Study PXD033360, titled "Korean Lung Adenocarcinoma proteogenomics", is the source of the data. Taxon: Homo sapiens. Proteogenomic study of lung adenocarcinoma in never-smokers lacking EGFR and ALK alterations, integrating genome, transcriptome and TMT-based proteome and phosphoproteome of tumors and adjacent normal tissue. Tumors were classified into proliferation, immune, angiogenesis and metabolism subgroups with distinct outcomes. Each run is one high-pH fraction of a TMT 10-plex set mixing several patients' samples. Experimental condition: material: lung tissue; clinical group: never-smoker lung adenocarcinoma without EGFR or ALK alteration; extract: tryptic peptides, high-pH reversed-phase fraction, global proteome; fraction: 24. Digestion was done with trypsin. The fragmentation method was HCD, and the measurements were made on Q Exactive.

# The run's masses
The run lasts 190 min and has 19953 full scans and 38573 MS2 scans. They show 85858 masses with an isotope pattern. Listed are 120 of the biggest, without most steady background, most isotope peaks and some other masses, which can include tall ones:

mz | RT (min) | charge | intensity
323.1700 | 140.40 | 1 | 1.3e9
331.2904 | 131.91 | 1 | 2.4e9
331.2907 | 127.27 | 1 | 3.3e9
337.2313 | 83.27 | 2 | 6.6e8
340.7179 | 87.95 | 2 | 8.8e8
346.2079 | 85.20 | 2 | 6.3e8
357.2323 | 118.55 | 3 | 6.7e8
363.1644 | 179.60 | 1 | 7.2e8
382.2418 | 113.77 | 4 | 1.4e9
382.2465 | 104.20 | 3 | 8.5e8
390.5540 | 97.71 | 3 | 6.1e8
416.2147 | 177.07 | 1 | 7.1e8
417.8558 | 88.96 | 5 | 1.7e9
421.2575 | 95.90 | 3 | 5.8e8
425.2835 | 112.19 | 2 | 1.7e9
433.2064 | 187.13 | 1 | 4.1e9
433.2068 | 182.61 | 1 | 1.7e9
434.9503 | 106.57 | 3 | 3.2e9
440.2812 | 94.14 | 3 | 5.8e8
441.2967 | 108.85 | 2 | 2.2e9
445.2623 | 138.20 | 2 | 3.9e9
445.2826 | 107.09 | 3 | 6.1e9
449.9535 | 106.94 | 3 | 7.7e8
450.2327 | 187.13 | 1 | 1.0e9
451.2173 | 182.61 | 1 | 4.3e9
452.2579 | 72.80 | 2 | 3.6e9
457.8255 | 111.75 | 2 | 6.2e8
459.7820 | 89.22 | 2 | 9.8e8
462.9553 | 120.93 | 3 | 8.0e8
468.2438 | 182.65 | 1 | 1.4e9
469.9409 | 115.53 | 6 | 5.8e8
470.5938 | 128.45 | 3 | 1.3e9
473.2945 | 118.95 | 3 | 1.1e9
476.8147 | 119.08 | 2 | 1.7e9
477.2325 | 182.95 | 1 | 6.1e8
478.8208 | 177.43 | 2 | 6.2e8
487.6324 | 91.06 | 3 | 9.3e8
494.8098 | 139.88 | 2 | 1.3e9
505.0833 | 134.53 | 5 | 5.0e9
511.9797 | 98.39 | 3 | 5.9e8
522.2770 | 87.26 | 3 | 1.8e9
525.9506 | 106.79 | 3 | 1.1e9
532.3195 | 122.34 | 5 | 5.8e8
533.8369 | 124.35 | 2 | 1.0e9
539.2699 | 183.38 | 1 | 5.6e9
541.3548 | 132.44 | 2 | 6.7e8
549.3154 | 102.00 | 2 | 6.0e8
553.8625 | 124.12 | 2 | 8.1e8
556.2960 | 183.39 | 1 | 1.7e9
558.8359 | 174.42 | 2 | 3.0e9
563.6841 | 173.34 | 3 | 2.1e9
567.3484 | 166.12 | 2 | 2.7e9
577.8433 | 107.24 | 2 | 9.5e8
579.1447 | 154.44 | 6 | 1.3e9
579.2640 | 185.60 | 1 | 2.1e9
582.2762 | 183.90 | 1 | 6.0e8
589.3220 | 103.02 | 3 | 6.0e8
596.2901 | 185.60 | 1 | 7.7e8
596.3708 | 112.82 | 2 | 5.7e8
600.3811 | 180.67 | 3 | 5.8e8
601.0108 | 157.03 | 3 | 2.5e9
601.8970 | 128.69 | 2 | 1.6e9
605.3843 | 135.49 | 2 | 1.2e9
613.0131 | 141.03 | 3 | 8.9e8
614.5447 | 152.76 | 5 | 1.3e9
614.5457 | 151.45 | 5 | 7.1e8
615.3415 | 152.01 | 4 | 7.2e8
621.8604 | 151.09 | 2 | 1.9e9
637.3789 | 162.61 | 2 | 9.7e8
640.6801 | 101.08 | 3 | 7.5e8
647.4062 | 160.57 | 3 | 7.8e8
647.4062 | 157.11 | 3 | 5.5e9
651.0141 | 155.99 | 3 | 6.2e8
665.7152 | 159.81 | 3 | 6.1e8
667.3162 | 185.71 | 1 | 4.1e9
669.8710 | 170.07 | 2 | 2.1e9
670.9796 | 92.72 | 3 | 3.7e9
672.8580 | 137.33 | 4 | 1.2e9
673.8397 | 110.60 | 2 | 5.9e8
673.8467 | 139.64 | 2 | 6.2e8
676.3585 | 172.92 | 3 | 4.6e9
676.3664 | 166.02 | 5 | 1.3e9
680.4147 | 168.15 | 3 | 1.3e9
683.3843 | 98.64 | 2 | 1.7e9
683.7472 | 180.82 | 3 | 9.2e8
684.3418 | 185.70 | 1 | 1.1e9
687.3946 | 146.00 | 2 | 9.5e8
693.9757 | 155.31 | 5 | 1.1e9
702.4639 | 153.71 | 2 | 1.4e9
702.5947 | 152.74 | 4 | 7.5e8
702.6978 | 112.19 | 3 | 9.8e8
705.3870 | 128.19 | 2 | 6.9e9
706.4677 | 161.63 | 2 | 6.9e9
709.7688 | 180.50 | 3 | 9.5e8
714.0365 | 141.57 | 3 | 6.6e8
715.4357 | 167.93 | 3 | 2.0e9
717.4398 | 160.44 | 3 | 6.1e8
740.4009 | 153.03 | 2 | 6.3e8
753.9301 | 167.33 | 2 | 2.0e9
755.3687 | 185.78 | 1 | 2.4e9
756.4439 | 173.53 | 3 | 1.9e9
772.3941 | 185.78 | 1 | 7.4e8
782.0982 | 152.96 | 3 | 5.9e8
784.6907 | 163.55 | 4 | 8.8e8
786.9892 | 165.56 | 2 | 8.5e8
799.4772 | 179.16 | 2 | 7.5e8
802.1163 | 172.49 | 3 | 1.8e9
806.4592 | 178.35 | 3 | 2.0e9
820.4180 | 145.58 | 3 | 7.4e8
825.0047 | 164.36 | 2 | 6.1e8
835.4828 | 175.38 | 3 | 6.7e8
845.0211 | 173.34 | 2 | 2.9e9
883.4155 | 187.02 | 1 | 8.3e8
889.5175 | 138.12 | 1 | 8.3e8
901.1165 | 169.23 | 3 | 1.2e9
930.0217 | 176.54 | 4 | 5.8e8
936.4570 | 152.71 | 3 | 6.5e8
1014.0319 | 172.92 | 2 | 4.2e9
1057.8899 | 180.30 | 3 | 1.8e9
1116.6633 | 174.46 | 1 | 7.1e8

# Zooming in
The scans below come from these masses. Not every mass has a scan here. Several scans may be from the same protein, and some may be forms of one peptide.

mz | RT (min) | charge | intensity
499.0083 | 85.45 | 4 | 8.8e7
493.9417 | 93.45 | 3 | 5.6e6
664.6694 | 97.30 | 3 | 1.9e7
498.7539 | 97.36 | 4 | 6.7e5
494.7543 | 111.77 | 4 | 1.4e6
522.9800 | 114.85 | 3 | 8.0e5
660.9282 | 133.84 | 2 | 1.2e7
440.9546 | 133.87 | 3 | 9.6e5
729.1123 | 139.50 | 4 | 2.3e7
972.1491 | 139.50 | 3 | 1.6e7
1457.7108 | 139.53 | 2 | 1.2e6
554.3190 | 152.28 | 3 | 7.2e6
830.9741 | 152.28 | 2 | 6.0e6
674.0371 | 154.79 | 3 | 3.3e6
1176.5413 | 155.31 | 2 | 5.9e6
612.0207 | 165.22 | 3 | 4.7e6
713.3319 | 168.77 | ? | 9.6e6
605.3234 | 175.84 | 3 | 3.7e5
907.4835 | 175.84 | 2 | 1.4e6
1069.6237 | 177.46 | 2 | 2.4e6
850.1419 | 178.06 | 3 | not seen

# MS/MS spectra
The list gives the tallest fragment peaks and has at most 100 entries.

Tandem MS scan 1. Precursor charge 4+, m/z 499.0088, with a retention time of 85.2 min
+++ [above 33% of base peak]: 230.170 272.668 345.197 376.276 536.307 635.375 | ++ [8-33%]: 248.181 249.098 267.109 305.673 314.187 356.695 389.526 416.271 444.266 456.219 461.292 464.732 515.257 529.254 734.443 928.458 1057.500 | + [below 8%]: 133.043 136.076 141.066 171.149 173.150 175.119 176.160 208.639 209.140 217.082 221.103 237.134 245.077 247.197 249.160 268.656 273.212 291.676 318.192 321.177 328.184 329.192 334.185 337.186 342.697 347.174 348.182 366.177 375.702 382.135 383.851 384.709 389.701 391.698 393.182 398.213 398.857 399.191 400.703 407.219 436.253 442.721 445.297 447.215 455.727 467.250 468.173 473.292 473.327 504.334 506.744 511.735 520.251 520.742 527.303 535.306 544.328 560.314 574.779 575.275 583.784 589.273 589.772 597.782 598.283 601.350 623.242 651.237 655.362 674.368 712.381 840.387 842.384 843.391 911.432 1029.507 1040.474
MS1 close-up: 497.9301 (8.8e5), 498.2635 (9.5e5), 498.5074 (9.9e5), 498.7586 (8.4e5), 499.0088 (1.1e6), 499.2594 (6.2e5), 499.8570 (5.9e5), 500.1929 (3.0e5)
What each peak is: y1 at 376.276; y2 at 536.307; y2 2+ at 268.656; y3 at 635.375; y3 2+ at 318.192; y4 at 734.443; y5 2+ at 436.253; y6 3+ at 334.185; b1 at 345.197; b2 at 444.266; b3-CH4SO at 527.303; b4-CH4SO at 655.362; b5-CH4SO at 712.381; b7-CH4SO at 928.458; b8-CH4SO at 1057.500; a2 at 416.271; internal EHV at 366.177; internal DEH at 382.135; immonium C(cam) at 133.043; tag ion at 230.170
Shortlist:
- [TMT6plex]-DVM[Oxidation]QGTDEHVVC[Carbamidomethyl]K[TMT6plex] at M+1, probable, 90%

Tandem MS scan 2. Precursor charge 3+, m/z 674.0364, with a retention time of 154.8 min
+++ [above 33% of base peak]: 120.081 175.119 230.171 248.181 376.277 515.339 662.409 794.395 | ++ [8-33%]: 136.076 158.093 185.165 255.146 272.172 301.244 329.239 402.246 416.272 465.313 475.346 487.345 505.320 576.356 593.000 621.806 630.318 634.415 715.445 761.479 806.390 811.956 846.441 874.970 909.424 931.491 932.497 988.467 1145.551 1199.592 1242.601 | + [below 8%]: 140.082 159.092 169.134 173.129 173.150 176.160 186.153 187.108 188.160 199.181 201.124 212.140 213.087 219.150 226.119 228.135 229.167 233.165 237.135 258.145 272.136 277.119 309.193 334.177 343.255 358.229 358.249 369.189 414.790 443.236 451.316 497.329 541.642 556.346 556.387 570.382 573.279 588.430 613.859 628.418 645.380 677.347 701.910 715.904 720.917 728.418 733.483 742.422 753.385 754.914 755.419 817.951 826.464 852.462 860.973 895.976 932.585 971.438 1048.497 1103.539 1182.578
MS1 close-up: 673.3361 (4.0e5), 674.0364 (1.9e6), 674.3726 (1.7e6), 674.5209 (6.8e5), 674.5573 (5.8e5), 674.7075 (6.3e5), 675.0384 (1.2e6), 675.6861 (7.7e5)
What each peak is: y1 at 175.119; y2 at 272.172; y4 at 443.236; y6 2+ at 369.189; y7 at 794.395; y8 at 909.424; y11 2+ at 630.318; y13 2+ at 753.385; y15 2+ at 846.441; b1 at 329.239; b2 at 416.272; b3 at 515.339; b4 at 662.409; b5 at 761.479; b8 2+ at 556.346; b9 2+ at 613.859; b11 2+ at 715.904; b13 2+ at 817.951; b14 2+ at 874.970; y1-NH3 at 158.093; y2-NH3 at 255.146; y5-NH3 at 573.279; y9-NH3 at 1048.497; y10-NH3 at 1145.551; y11-NH3 at 1242.601; y11-NH3 2+ at 621.806; b3-H2O at 497.329; a1 at 301.244; a3 at 487.345; a4 at 634.415; a5 at 733.483; internal SV at 187.108; internal RD at 272.136; internal SVF at 334.177; immonium F at 120.081; tag ion at 230.171
Shortlist:
- [TMT6plex]-VSVFVPPRDGFFGNPR, secure, 99%

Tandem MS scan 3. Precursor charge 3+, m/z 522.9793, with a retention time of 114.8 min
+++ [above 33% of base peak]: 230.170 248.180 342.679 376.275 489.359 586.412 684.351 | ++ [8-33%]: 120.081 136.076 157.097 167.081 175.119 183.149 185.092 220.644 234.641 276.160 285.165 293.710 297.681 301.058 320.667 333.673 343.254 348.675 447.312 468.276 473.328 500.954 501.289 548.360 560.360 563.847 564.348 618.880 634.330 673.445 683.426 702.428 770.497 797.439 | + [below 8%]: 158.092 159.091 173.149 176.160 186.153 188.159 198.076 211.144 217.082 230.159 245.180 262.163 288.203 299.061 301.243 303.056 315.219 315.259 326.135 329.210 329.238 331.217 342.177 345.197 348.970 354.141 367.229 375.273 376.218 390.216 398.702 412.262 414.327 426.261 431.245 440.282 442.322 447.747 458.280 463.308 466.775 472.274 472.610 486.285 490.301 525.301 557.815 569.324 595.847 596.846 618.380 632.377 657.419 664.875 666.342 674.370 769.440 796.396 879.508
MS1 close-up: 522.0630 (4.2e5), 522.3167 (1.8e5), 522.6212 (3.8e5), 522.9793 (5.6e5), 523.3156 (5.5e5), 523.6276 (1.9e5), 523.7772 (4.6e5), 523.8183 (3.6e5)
What each peak is: y1 at 376.275; y2 at 489.359; y2 2+ at 245.180; y3 at 586.412; y3 2+ at 293.710; y4 at 673.445; y5 at 770.497; b1 at 331.217; b2 at 468.276; b2 2+ at 234.641; b3 at 569.324; b3 2+ at 285.165; b4 at 684.351; b4 2+ at 342.679; b5 at 797.439; b6 2+ at 447.747; b3-H2O 2+ at 276.160; b4-H2O at 666.342; b4-H2O 2+ at 333.673; b5-H2O 2+ at 390.216; a2 at 440.282; a5 at 769.440; internal PS-CO at 157.097; internal PS-H2O at 167.081; internal LP-CO at 183.149; internal PS at 185.092; internal LP at 211.144; internal TD at 217.082; internal HTD at 354.141; tag ion at 230.170
Shortlist:
- [TMT6plex]-THTDLPSPLK[TMT6plex], secure, 99%

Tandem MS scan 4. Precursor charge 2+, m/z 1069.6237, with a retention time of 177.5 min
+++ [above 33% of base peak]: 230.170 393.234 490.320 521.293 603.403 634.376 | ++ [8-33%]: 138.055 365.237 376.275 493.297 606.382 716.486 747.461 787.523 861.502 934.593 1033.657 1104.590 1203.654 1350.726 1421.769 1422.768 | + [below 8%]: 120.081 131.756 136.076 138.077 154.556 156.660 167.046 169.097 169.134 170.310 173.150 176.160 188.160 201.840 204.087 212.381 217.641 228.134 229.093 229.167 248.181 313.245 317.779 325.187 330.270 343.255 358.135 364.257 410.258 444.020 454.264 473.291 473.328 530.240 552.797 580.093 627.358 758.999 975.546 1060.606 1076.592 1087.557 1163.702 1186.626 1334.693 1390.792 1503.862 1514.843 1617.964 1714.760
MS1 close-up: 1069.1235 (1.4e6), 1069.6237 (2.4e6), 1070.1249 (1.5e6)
What each peak is: y1 at 376.275; y2 at 490.320; y3 at 603.403; y4 at 716.486; y5 at 787.523; y6 at 934.593; y7 at 1033.657; y10 at 1390.792; y11 at 1503.862; b1 at 393.234; b2 at 521.293; b3 at 634.376; b4 at 747.461; b5 at 861.502; b6 at 975.546; b7 at 1104.590; b8 at 1203.654; b9 at 1350.726; b10 at 1421.769; y2-NH3 at 473.291; b7-NH3 at 1087.557; b8-NH3 at 1186.626; a1 at 365.237; a2 at 493.297; a3 at 606.382; a7 at 1076.592; precursor-NH3 2+ at 1060.606; internal LN at 228.134; internal NN at 229.093; internal NNE at 358.135; immonium F at 120.081; immonium Y at 136.076; tag ion at 230.170; b10 iso1 at 1422.768
Shortlist:
- [TMT6plex]-YQILNNEVFAILNK[TMT6plex] at M+1, secure, 99%

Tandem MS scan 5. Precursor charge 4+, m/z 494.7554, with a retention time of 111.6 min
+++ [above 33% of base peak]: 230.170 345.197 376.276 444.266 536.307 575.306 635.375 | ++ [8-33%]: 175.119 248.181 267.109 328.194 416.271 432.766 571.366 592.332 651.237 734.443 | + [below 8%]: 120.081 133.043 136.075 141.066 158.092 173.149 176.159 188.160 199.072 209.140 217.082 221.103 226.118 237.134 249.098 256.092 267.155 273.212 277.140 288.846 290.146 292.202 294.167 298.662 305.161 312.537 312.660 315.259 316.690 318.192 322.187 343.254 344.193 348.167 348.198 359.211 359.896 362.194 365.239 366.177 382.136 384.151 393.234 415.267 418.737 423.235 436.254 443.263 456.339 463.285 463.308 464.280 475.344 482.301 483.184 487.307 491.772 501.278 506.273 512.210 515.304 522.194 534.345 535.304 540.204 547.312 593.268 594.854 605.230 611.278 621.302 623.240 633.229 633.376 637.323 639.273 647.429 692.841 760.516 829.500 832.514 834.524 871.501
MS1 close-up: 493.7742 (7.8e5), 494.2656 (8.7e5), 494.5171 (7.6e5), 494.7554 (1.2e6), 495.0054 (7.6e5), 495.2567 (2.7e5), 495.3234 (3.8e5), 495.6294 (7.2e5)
What each peak is: y1 at 376.276; y2 at 536.307; y3 at 635.375; y3 2+ at 318.192; y4 at 734.443; y5 at 871.501; y5 2+ at 436.254; y9 2+ at 637.323; b1 at 345.197; b2 at 444.266; b3 at 575.306; y4-NH3 2+ at 359.211; y6-H2O 2+ at 491.772; y10-NH3 2+ at 692.841; a2 at 416.271; a3 at 547.312; internal TD-H2O at 199.072; internal HV-CO at 209.140; internal TD at 217.082; internal HV at 237.134; internal EH-H2O at 249.098; internal EH at 267.109; internal EHV-H2O at 348.167; internal EHV at 366.177; internal DEH at 382.136; internal TDEH at 483.184; immonium C(cam) at 133.043; tag ion at 230.170
Shortlist:
- [TMT6plex]-DVMQGTDEHVVC[Carbamidomethyl]K[TMT6plex], secure, 99%

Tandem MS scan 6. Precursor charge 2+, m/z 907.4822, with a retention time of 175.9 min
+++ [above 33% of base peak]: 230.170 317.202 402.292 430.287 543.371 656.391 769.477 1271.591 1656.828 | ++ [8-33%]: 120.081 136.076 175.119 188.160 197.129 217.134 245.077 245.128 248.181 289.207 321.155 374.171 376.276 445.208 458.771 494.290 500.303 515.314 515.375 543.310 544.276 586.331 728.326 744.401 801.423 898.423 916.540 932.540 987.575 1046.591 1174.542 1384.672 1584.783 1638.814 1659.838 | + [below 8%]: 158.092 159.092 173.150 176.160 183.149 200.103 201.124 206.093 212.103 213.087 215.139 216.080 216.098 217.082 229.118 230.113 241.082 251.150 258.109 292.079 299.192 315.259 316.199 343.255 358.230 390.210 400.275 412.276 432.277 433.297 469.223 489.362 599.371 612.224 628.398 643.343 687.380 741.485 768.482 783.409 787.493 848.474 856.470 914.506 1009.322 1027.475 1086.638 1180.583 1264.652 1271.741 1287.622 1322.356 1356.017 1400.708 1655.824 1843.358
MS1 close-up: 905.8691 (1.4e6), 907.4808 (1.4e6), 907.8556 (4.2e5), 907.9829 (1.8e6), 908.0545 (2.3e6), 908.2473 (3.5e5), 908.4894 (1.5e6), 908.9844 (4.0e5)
What each peak is: y1 at 175.119; y3 at 469.223; y5 at 728.326; y7 at 898.423; y8 at 1027.475; y9 at 1174.542; y10 at 1271.591; y11 at 1384.672; b1 at 317.202; b2 at 430.287; b3 at 543.371; b5 at 787.493; b6 at 916.540; b7 at 987.575; b8 at 1086.638; y1-NH3 at 158.092; y2-NH3 at 321.155; y4-NH3 at 612.224; b2-H2O at 412.276; b5-H2O at 769.477; a1 at 289.207; a2 at 402.292; a3 at 515.375; internal PF-CO at 217.134; internal PF at 245.128; internal C[Carbamidomethyl]M at 292.079; internal PFE at 374.171; internal PFEA at 445.208; internal PFEAV at 544.276; internal PFEAVV at 643.343; immonium F at 120.081; immonium Y at 136.076; tag ion at 230.170
Shortlist:
- [TMT6plex]-SILPFEAVVC[Carbamidomethyl]MYR, secure, 99%

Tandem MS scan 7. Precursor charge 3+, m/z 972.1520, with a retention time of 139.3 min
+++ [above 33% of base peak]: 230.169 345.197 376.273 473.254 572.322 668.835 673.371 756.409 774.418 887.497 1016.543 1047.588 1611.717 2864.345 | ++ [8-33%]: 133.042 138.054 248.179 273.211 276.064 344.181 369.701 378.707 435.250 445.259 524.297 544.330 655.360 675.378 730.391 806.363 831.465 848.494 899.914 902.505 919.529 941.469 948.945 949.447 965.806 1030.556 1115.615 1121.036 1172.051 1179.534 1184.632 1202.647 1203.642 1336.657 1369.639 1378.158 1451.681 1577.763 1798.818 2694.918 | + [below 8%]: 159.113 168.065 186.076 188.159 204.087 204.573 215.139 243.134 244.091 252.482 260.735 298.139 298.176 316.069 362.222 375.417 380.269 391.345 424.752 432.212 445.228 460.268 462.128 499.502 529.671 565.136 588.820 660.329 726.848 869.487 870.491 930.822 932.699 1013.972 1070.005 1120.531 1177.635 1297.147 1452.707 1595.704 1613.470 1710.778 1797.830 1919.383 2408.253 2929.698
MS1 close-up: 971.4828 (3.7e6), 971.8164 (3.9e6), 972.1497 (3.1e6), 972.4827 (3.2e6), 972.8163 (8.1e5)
What each peak is: y1 at 376.273; y5 at 848.494; y5 2+ at 424.752; y6 at 919.529; y6 2+ at 460.268; y8 at 1047.588; y8 2+ at 524.297; y9 2+ at 588.820; y10 at 1336.657; y10 2+ at 668.835; y11 at 1451.681; y12 at 1611.717; y12 2+ at 806.363; y13 at 1710.778; y14 at 1797.830; y15 2+ at 948.945; y17 2+ at 1070.005; y18 2+ at 1120.531; b1 at 345.197; b2 at 473.254; b3 at 572.322; b4 at 673.371; b5 at 774.418; b6 at 887.497; b7 at 1016.543; b8 at 1115.615; b9 at 1202.647; y3-NH3 at 675.378; y5-NH3 at 831.465; y6-NH3 at 902.505; y8-NH3 at 1030.556; y10-NH3 2+ at 660.329; b4-H2O at 655.360; b5-H2O at 756.409; b6-H2O at 869.487; b9-H2O at 1184.632; a2 at 445.259; a3 at 544.330; precursor-NH3 3+ at 965.806; internal TL at 215.139; internal LE at 243.134; internal C[Carbamidomethyl]D at 276.064; internal TLE at 344.181; internal TTLE at 445.228; internal DC[Carbamidomethyl]EG at 462.128; internal C[Carbamidomethyl]DC[Carbamidomethyl]E at 565.136; immonium C(cam) at 133.042; tag ion at 230.169; b6-H2O iso1 at 870.491; y15 2+ iso1 at 949.447; y18 2+ iso1 at 1121.036; b9 iso1 at 1203.642
Shortlist:
- [TMT6plex]-DQVTTLEVSVC[Carbamidomethyl]DC[Carbamidomethyl]EGAAGVC[Carbamidomethyl]RK[TMT6plex] at M+2, secure, 99%

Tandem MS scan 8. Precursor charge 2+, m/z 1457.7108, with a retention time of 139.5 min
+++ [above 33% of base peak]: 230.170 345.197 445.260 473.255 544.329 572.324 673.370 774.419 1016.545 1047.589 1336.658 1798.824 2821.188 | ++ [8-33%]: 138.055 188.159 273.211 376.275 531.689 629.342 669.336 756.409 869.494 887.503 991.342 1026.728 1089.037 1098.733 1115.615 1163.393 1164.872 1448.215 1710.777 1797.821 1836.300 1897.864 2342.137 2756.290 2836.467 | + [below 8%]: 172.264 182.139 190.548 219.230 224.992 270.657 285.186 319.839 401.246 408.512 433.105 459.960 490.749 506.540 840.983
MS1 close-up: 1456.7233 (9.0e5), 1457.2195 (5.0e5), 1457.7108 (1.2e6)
What each peak is: y1 at 376.275; y8 at 1047.589; y10 at 1336.658; y13 at 1710.777; y14 at 1797.821; b1 at 345.197; b2 at 473.255; b3 at 572.324; b4 at 673.370; b5 at 774.419; b6 at 887.503; b7 at 1016.545; b8 at 1115.615; b5-H2O at 756.409; b6-H2O at 869.494; a2 at 445.260; a3 at 544.329; precursor-NH3 2+ at 1448.215; tag ion at 230.170; y14 iso1 at 1798.824
Shortlist:
- [TMT6plex]-DQVTTLEVSVC[Carbamidomethyl]DC[Carbamidomethyl]EGAAGVC[Carbamidomethyl]RK[TMT6plex] at M+2, probable, 90%

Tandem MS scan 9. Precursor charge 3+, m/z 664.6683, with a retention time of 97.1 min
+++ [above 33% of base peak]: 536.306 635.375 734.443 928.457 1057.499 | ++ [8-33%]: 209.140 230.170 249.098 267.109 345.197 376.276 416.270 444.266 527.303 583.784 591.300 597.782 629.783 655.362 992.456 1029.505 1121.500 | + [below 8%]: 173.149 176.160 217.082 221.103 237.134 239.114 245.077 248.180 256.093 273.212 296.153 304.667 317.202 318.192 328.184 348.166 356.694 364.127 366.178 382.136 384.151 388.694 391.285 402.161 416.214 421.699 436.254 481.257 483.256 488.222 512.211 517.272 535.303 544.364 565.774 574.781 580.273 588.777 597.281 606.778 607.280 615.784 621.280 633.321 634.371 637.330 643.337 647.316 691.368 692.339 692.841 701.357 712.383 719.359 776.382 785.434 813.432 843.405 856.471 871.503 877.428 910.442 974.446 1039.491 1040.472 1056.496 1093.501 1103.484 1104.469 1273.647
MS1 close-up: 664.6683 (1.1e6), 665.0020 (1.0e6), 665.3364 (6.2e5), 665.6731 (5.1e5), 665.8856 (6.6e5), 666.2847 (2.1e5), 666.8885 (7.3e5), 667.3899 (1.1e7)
Compared with scan 5, the neutral mass is about 15.99 Da heavier. Shared peaks include that scan's y1, y2, y3, y3 2+, y4, y5, y5 2+ and y9 2+. Moved by the same mass: scan 5's b3 to 591.300.
What each peak is: y1 at 376.276; y2 at 536.306; y3 at 635.375; y3 2+ at 318.192; y4 at 734.443; y5 at 871.503; y5 2+ at 436.254; y9 at 1273.647; y9 2+ at 637.330; y10 2+ at 701.357; b1 at 345.197; b2 at 444.266; b3 at 591.300; b4 at 719.359; b5 at 776.382; b6 at 877.428; b7 at 992.456; b8 at 1121.500; b9 2+ at 629.783; y10-NH3 2+ at 692.841; b3-CH4SO at 527.303; b4-CH4SO at 655.362; b5-CH4SO at 712.383; b6-CH4SO at 813.432; b7-CH4SO at 928.457; b7-H2O at 974.446; b8-CH4SO at 1057.499; b8-H2O at 1103.484; b8-NH3 at 1104.469; a1 at 317.202; a2 at 416.270; a4 at 691.368; a8 at 1093.501; precursor-CH4SO 3+ at 643.337; internal HV-CO at 209.140; internal TD at 217.082; internal HV at 237.134; internal EH-CO at 239.114; internal DE at 245.077; internal EH-H2O at 249.098; internal EH at 267.109; internal EHV-H2O at 348.166; internal DEH-H2O at 364.127; internal EHV at 366.178; internal DEH at 382.136; internal QGTD at 402.161; tag ion at 230.170
Shortlist:
- [TMT6plex]-DVM[Oxidation]QGTDEHVVC[Carbamidomethyl]K[TMT6plex], secure, 99%

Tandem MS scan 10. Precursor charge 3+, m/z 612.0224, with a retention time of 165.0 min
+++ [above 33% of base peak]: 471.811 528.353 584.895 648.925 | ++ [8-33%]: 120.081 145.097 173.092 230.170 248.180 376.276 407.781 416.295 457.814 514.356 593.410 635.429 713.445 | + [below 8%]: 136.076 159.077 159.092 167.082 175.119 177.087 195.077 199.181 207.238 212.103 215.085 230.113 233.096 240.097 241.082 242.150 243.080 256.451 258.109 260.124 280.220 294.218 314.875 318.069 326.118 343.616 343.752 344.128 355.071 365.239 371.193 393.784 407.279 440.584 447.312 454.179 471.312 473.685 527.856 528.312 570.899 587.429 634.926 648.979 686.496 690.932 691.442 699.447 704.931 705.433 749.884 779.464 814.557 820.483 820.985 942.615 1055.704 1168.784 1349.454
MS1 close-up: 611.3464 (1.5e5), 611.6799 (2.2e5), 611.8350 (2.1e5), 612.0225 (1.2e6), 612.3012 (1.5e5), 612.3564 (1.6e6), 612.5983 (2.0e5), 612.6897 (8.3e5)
What each peak is: y2 at 177.087; b1 at 587.429; b1 2+ at 294.218; b2 at 686.496; b2 2+ at 343.752; b3 at 814.557; b3 2+ at 407.781; b4 at 942.615; b4 2+ at 471.811; b5 at 1055.704; b5 2+ at 528.353; b6 at 1168.784; b6 2+ at 584.895; b7 2+ at 648.925; b8 2+ at 713.445; y2-H2O at 159.077; y3-H2O at 260.124; b8-NH3 2+ at 704.931; b10-H2O 2+ at 820.483; internal TA-CO at 145.097; internal TA at 173.092; internal MT-H2O at 215.085; internal QE-CO at 230.113; internal MT at 233.096; internal QE-H2O at 240.097; internal QL at 242.150; internal QE at 258.109; internal LQE at 371.193; tag ion at 230.170; b10-H2O 2+ iso1 at 820.985
Shortlist:
- [TMT6plex]-K[TMT6plex]VQQLLQEMTAS, secure, 99%

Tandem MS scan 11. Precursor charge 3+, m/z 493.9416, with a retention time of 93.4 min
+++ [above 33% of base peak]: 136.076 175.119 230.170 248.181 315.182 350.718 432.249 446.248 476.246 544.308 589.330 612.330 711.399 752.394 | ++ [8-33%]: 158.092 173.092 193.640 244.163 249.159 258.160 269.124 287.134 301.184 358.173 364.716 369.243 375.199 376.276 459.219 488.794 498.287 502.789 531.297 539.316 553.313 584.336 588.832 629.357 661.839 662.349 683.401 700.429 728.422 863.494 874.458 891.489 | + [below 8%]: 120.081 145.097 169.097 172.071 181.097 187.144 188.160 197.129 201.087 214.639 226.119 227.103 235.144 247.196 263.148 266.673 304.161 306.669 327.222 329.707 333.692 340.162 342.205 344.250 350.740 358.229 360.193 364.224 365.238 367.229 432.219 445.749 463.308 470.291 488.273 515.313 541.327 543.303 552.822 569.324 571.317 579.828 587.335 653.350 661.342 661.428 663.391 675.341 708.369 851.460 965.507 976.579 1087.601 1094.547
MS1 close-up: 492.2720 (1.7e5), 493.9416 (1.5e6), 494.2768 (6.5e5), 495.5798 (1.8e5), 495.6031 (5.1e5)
What each peak is: y1 at 175.119; y2 at 304.161; y3 at 375.199; y4 at 476.246; y5 at 589.330; y6 at 752.394; y7 at 851.460; y8 at 965.507; y9 at 1094.547; b1 2+ at 193.640; b2 at 515.313; b2 2+ at 258.160; b3 at 629.357; b3 2+ at 315.182; b4 at 728.422; b4 2+ at 364.716; b5 at 891.489; b5 2+ at 446.248; b6 2+ at 502.789; b7 2+ at 553.313; b8 2+ at 588.832; b9 2+ at 653.350; y1-NH3 at 158.092; y2-NH3 at 287.134; y3-NH3 at 358.173; y4-NH3 at 459.219; y5-H2O at 571.317; b2-NH3 at 498.287; b3-NH3 at 612.330; b3-NH3 2+ at 306.669; b4-NH3 at 711.399; b5-NH3 at 874.458; b7-H2O at 1087.601; b7-H2O 2+ at 544.308; b8-H2O 2+ at 579.828; a4 at 700.429; a5 at 863.494; internal TA-CO at 145.097; internal TA at 173.092; internal AE at 201.087; immonium Y at 136.076; tag ion at 230.170
Shortlist:
- [TMT6plex]-RENVYLTAER, secure, 99%

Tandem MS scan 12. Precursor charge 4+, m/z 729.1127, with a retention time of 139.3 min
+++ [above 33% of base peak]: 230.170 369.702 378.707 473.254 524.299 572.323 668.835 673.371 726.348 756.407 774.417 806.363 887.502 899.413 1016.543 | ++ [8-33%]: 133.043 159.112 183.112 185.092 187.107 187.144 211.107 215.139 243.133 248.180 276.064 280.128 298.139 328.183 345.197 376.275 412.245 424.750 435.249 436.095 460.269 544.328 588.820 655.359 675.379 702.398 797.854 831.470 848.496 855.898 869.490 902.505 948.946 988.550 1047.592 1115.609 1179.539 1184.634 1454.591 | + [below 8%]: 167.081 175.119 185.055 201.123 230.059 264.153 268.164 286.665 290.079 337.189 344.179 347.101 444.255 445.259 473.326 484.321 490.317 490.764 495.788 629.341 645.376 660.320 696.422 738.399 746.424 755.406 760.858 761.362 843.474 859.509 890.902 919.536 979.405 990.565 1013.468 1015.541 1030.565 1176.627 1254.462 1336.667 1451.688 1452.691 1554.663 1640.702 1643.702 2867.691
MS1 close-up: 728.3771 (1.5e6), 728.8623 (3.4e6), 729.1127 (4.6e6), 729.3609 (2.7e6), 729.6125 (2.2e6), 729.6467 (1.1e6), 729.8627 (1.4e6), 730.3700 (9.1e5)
What each peak is: y1 at 376.275; y5 at 848.496; y5 2+ at 424.750; y6 at 919.536; y6 2+ at 460.269; y7 at 990.565; y7 2+ at 495.788; y8 at 1047.592; y8 2+ at 524.299; y9 at 1176.627; y9 2+ at 588.820; y10 at 1336.667; y10 2+ at 668.835; y11 at 1451.688; y11 2+ at 726.348; y12 2+ at 806.363; y13 2+ at 855.898; y14 2+ at 899.413; y15 2+ at 948.946; y16 2+ at 1013.468; b1 at 345.197; b2 at 473.254; b3 at 572.323; b4 at 673.371; b5 at 774.417; b6 at 887.502; b7 at 1016.543; b8 at 1115.609; y3-NH3 at 675.379; y5-NH3 at 831.470; y6-NH3 at 902.505; y8-NH3 at 1030.565; y10-NH3 2+ at 660.320; y12-NH3 2+ at 797.854; y14-NH3 2+ at 890.902; b4-H2O at 655.359; b5-H2O at 756.407; b6-H2O at 869.490; b9-H2O at 1184.634; a2 at 445.259; a3 at 544.328; a4 at 645.376; a5 at 746.424; a6 at 859.509; a7 at 988.550; internal VS-CO at 159.112; internal VT-H2O at 183.112; internal VS at 187.107; internal TL-CO at 187.144; internal VT at 201.123; internal TL at 215.139; internal LE at 243.133; internal C[Carbamidomethyl]D at 276.064; internal C[Carbamidomethyl]E at 290.079; internal TLE at 344.179; internal C[Carbamidomethyl]EG at 347.101; internal C[Carbamidomethyl]DC[Carbamidomethyl] at 436.095; immonium C(cam) at 133.043; tag ion at 230.170; y11 iso1 at 1452.691
Shortlist:
- [TMT6plex]-DQVTTLEVSVC[Carbamidomethyl]DC[Carbamidomethyl]EGAAGVC[Carbamidomethyl]RK[TMT6plex] at M+1, secure, 99%

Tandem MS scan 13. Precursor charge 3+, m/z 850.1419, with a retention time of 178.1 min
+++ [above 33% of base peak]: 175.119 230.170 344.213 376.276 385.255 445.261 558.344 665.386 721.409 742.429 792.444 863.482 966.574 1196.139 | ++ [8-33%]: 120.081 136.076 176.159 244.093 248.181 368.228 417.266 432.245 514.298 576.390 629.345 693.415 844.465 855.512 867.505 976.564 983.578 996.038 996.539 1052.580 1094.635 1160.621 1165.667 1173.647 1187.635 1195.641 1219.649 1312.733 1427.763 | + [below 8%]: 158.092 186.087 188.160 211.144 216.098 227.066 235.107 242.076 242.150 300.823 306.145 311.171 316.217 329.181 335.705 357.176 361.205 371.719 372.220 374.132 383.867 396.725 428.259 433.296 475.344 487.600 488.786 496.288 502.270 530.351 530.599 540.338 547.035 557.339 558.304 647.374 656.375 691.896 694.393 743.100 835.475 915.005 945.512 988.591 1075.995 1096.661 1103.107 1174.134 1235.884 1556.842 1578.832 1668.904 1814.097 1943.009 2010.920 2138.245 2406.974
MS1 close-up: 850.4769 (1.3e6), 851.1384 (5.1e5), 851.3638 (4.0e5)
What each peak is: y1 at 175.119; y3 at 385.255; y4 at 514.298; y5 2+ at 335.705; y11 2+ at 665.386; y17 2+ at 996.038; y18 2+ at 1052.580; y19 2+ at 1103.107; b1 at 344.213; b2 at 445.261; b3 at 558.344; b4 at 721.409; b5 at 792.444; b6 at 863.482; b7 at 976.564; b9 at 1219.649; y1-NH3 at 158.092; y3-NH3 at 368.228; y4-H2O at 496.288; y7-NH3 at 867.505; y8-NH3 at 966.574; y9-NH3 at 1094.635; y10-NH3 at 1165.667; y11-NH3 at 1312.733; y11-H2O 2+ at 656.375; y12-NH3 at 1427.763; y14-NH3 at 1668.904; b3-H2O at 540.338; a1 at 316.217; a2 at 417.266; a3 at 530.351; a4 at 693.415; precursor-NH3 3+ at 844.465; internal PL at 211.144; internal QD-CO at 216.098; internal YA at 235.107; internal LQ at 242.150; internal QD at 244.093; internal YAA at 306.145; internal QVT-H2O at 311.171; internal QVT at 329.181; internal LQD at 357.176; immonium F at 120.081; immonium Y at 136.076; tag ion at 230.170; y17 2+ iso1 at 996.539
Shortlist:
- [TMT6plex]-NTIYAALQDFAQVTLREPLR, secure, 99%

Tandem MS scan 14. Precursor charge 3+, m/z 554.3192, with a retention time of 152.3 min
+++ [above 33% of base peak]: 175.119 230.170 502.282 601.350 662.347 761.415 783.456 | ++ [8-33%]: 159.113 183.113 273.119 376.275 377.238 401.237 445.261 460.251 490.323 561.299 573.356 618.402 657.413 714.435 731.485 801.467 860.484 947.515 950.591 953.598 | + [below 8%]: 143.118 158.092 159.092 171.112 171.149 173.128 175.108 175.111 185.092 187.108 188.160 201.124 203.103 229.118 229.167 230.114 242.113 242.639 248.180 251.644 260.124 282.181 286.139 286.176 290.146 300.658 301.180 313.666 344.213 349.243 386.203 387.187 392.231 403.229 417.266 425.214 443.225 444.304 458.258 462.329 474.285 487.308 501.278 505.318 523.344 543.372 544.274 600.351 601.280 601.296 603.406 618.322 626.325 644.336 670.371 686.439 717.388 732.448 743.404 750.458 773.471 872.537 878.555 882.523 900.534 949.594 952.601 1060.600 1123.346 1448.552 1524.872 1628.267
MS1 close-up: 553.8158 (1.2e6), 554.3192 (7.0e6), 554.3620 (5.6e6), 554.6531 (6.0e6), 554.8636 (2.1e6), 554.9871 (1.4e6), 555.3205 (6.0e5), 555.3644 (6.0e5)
What each peak is: y1 at 175.119; y2 at 290.146; y3 at 403.229; y4 at 460.251; y5 at 561.299; y6 at 662.347; y7 at 761.415; y8 at 860.484; y9 at 947.515; y10 at 1060.600; b1 at 344.213; b2 at 445.261; b3 at 502.282; b4 at 601.350; b5 at 714.435; b6 at 801.467; b7 at 900.534; y1-NH3 at 158.092; y2-NH3 at 273.119; y3-NH3 at 386.203; y4-NH3 at 443.225; y5-NH3 at 544.274; y6-H2O at 644.336; y7-H2O at 743.404; b6-H2O at 783.456; b7-H2O at 882.523; a2 at 417.266; a3 at 474.285; a4 at 573.356; a5 at 686.439; a6 at 773.471; a7 at 872.537; internal GL-CO at 143.118; internal SV-CO at 159.113; internal GL at 171.112; internal IS-CO at 173.128; internal TT-CO at 175.108; internal IS-H2O at 183.113; internal TT-H2O at 185.092; internal SV at 187.108; internal IS at 201.124; internal TT at 203.103; internal LD at 229.118; internal TTG-H2O at 242.113; internal TTG at 260.124; internal GLD at 286.139; internal SVV at 286.176; internal TGLD at 387.187; internal VVTT at 401.237; tag ion at 230.170
Shortlist:
- [TMT6plex]-NTGVISVVTTGLDR, secure, 99%

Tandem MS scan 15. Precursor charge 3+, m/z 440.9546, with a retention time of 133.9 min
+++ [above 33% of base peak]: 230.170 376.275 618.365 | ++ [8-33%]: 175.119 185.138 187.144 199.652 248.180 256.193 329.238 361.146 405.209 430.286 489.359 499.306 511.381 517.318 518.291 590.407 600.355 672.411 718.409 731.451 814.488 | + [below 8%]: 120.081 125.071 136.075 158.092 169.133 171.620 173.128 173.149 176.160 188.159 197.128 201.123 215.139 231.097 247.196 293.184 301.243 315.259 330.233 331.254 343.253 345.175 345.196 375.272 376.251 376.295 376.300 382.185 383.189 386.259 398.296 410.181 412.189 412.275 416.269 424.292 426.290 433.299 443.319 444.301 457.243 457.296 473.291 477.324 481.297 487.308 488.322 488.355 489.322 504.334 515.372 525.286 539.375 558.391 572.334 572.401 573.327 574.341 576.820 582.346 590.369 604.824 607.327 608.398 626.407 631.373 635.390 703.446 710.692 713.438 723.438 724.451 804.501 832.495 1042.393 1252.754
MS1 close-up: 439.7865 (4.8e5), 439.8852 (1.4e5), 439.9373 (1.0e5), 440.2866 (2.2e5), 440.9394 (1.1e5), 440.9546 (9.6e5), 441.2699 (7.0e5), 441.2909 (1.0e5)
What each peak is: y1 at 376.275; y2 at 489.359; y3 at 590.407; b1 at 329.238; b2 at 430.286; b3 at 517.318; b4 at 618.365; b5 at 731.451; b6 at 832.495; y3-H2O at 572.401; b2-H2O at 412.275; b3-H2O at 499.306; b4-H2O at 600.355; b5-H2O at 713.438; b6-H2O at 814.488; a1 at 301.243; a3 at 489.322; a4 at 590.369; a6 at 804.501; internal TL-CO at 187.144; internal TL-H2O at 197.128; internal TL at 215.139; tag ion at 230.170
Shortlist:
- [TMT6plex]-VTSTLTIK[TMT6plex], secure, 99%

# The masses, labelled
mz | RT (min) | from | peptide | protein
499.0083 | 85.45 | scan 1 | [TMT6plex]-DVM[Oxidation]QGTDEHVVC[Carbamidomethyl]K[TMT6plex] at M+1 | IGHM
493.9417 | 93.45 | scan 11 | [TMT6plex]-RENVYLTAER | RDH10
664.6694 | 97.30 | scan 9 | [TMT6plex]-DVM[Oxidation]QGTDEHVVC[Carbamidomethyl]K[TMT6plex] | IGHM
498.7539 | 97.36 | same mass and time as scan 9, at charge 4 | [TMT6plex]-DVM[Oxidation]QGTDEHVVC[Carbamidomethyl]K[TMT6plex] | IGHM
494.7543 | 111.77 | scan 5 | [TMT6plex]-DVMQGTDEHVVC[Carbamidomethyl]K[TMT6plex] | IGHM
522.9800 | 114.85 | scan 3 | [TMT6plex]-THTDLPSPLK[TMT6plex] | IGHM (or a close relative)
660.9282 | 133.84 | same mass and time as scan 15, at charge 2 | [TMT6plex]-VTSTLTIK[TMT6plex] | IGHM (or a close relative)
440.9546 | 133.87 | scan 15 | [TMT6plex]-VTSTLTIK[TMT6plex] | IGHM (or a close relative)
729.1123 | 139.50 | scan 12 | [TMT6plex]-DQVTTLEVSVC[Carbamidomethyl]DC[Carbamidomethyl]EGAAGVC[Carbamidomethyl]RK[TMT6plex] at M+1 | CDH1
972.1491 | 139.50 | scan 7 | [TMT6plex]-DQVTTLEVSVC[Carbamidomethyl]DC[Carbamidomethyl]EGAAGVC[Carbamidomethyl]RK[TMT6plex] at M+2 | CDH1
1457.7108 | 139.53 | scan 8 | [TMT6plex]-DQVTTLEVSVC[Carbamidomethyl]DC[Carbamidomethyl]EGAAGVC[Carbamidomethyl]RK[TMT6plex] at M+2 | CDH1
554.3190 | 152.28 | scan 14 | [TMT6plex]-NTGVISVVTTGLDR | CDH1
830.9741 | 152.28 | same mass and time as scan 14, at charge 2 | [TMT6plex]-NTGVISVVTTGLDR | CDH1
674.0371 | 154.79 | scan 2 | [TMT6plex]-VSVFVPPRDGFFGNPR | IGHM (or a close relative)
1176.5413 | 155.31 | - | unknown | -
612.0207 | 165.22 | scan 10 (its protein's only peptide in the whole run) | [TMT6plex]-K[TMT6plex]VQQLLQEMTAS | IRAK4 (rests on one peptide)
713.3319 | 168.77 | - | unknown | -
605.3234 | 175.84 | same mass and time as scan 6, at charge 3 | [TMT6plex]-SILPFEAVVC[Carbamidomethyl]MYR | RDH10
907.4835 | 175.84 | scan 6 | [TMT6plex]-SILPFEAVVC[Carbamidomethyl]MYR | RDH10
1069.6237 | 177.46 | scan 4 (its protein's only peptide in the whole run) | [TMT6plex]-YQILNNEVFAILNK[TMT6plex] at M+1 | CYFIP2 (rests on one peptide)
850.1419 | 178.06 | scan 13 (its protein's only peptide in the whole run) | [TMT6plex]-NTIYAALQDFAQVTLREPLR | CYFIP2 (rests on one peptide)

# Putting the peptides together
- Scans 1, 2, 3, 5, 9 and 15: 4 peptides of Immunoglobulin heavy constant mu (IGHM, P01871). These scans cover residues 77-89, 113-128, 178-185 and 306-315 of its 474 residues. 3 of the peptides could also come from a close relative.
- Scans 4 and 13: 2 peptides of Cytoplasmic FMR1-interacting protein 2 (CYFIP2, Q96F07). These scans cover residues 477-496 and 1235-1248 of its 1278 residues.
- Scans 6 and 11: 2 peptides of Retinol dehydrogenase 10 (RDH10, Q8IZV5). These scans cover residues 122-131 and 301-313 of its 341 residues.
- Scans 7, 8, 12 and 14: 2 peptides of Cadherin-1 (CDH1, P12830). These scans cover residues 322-335 and 676-697 of its 882 residues.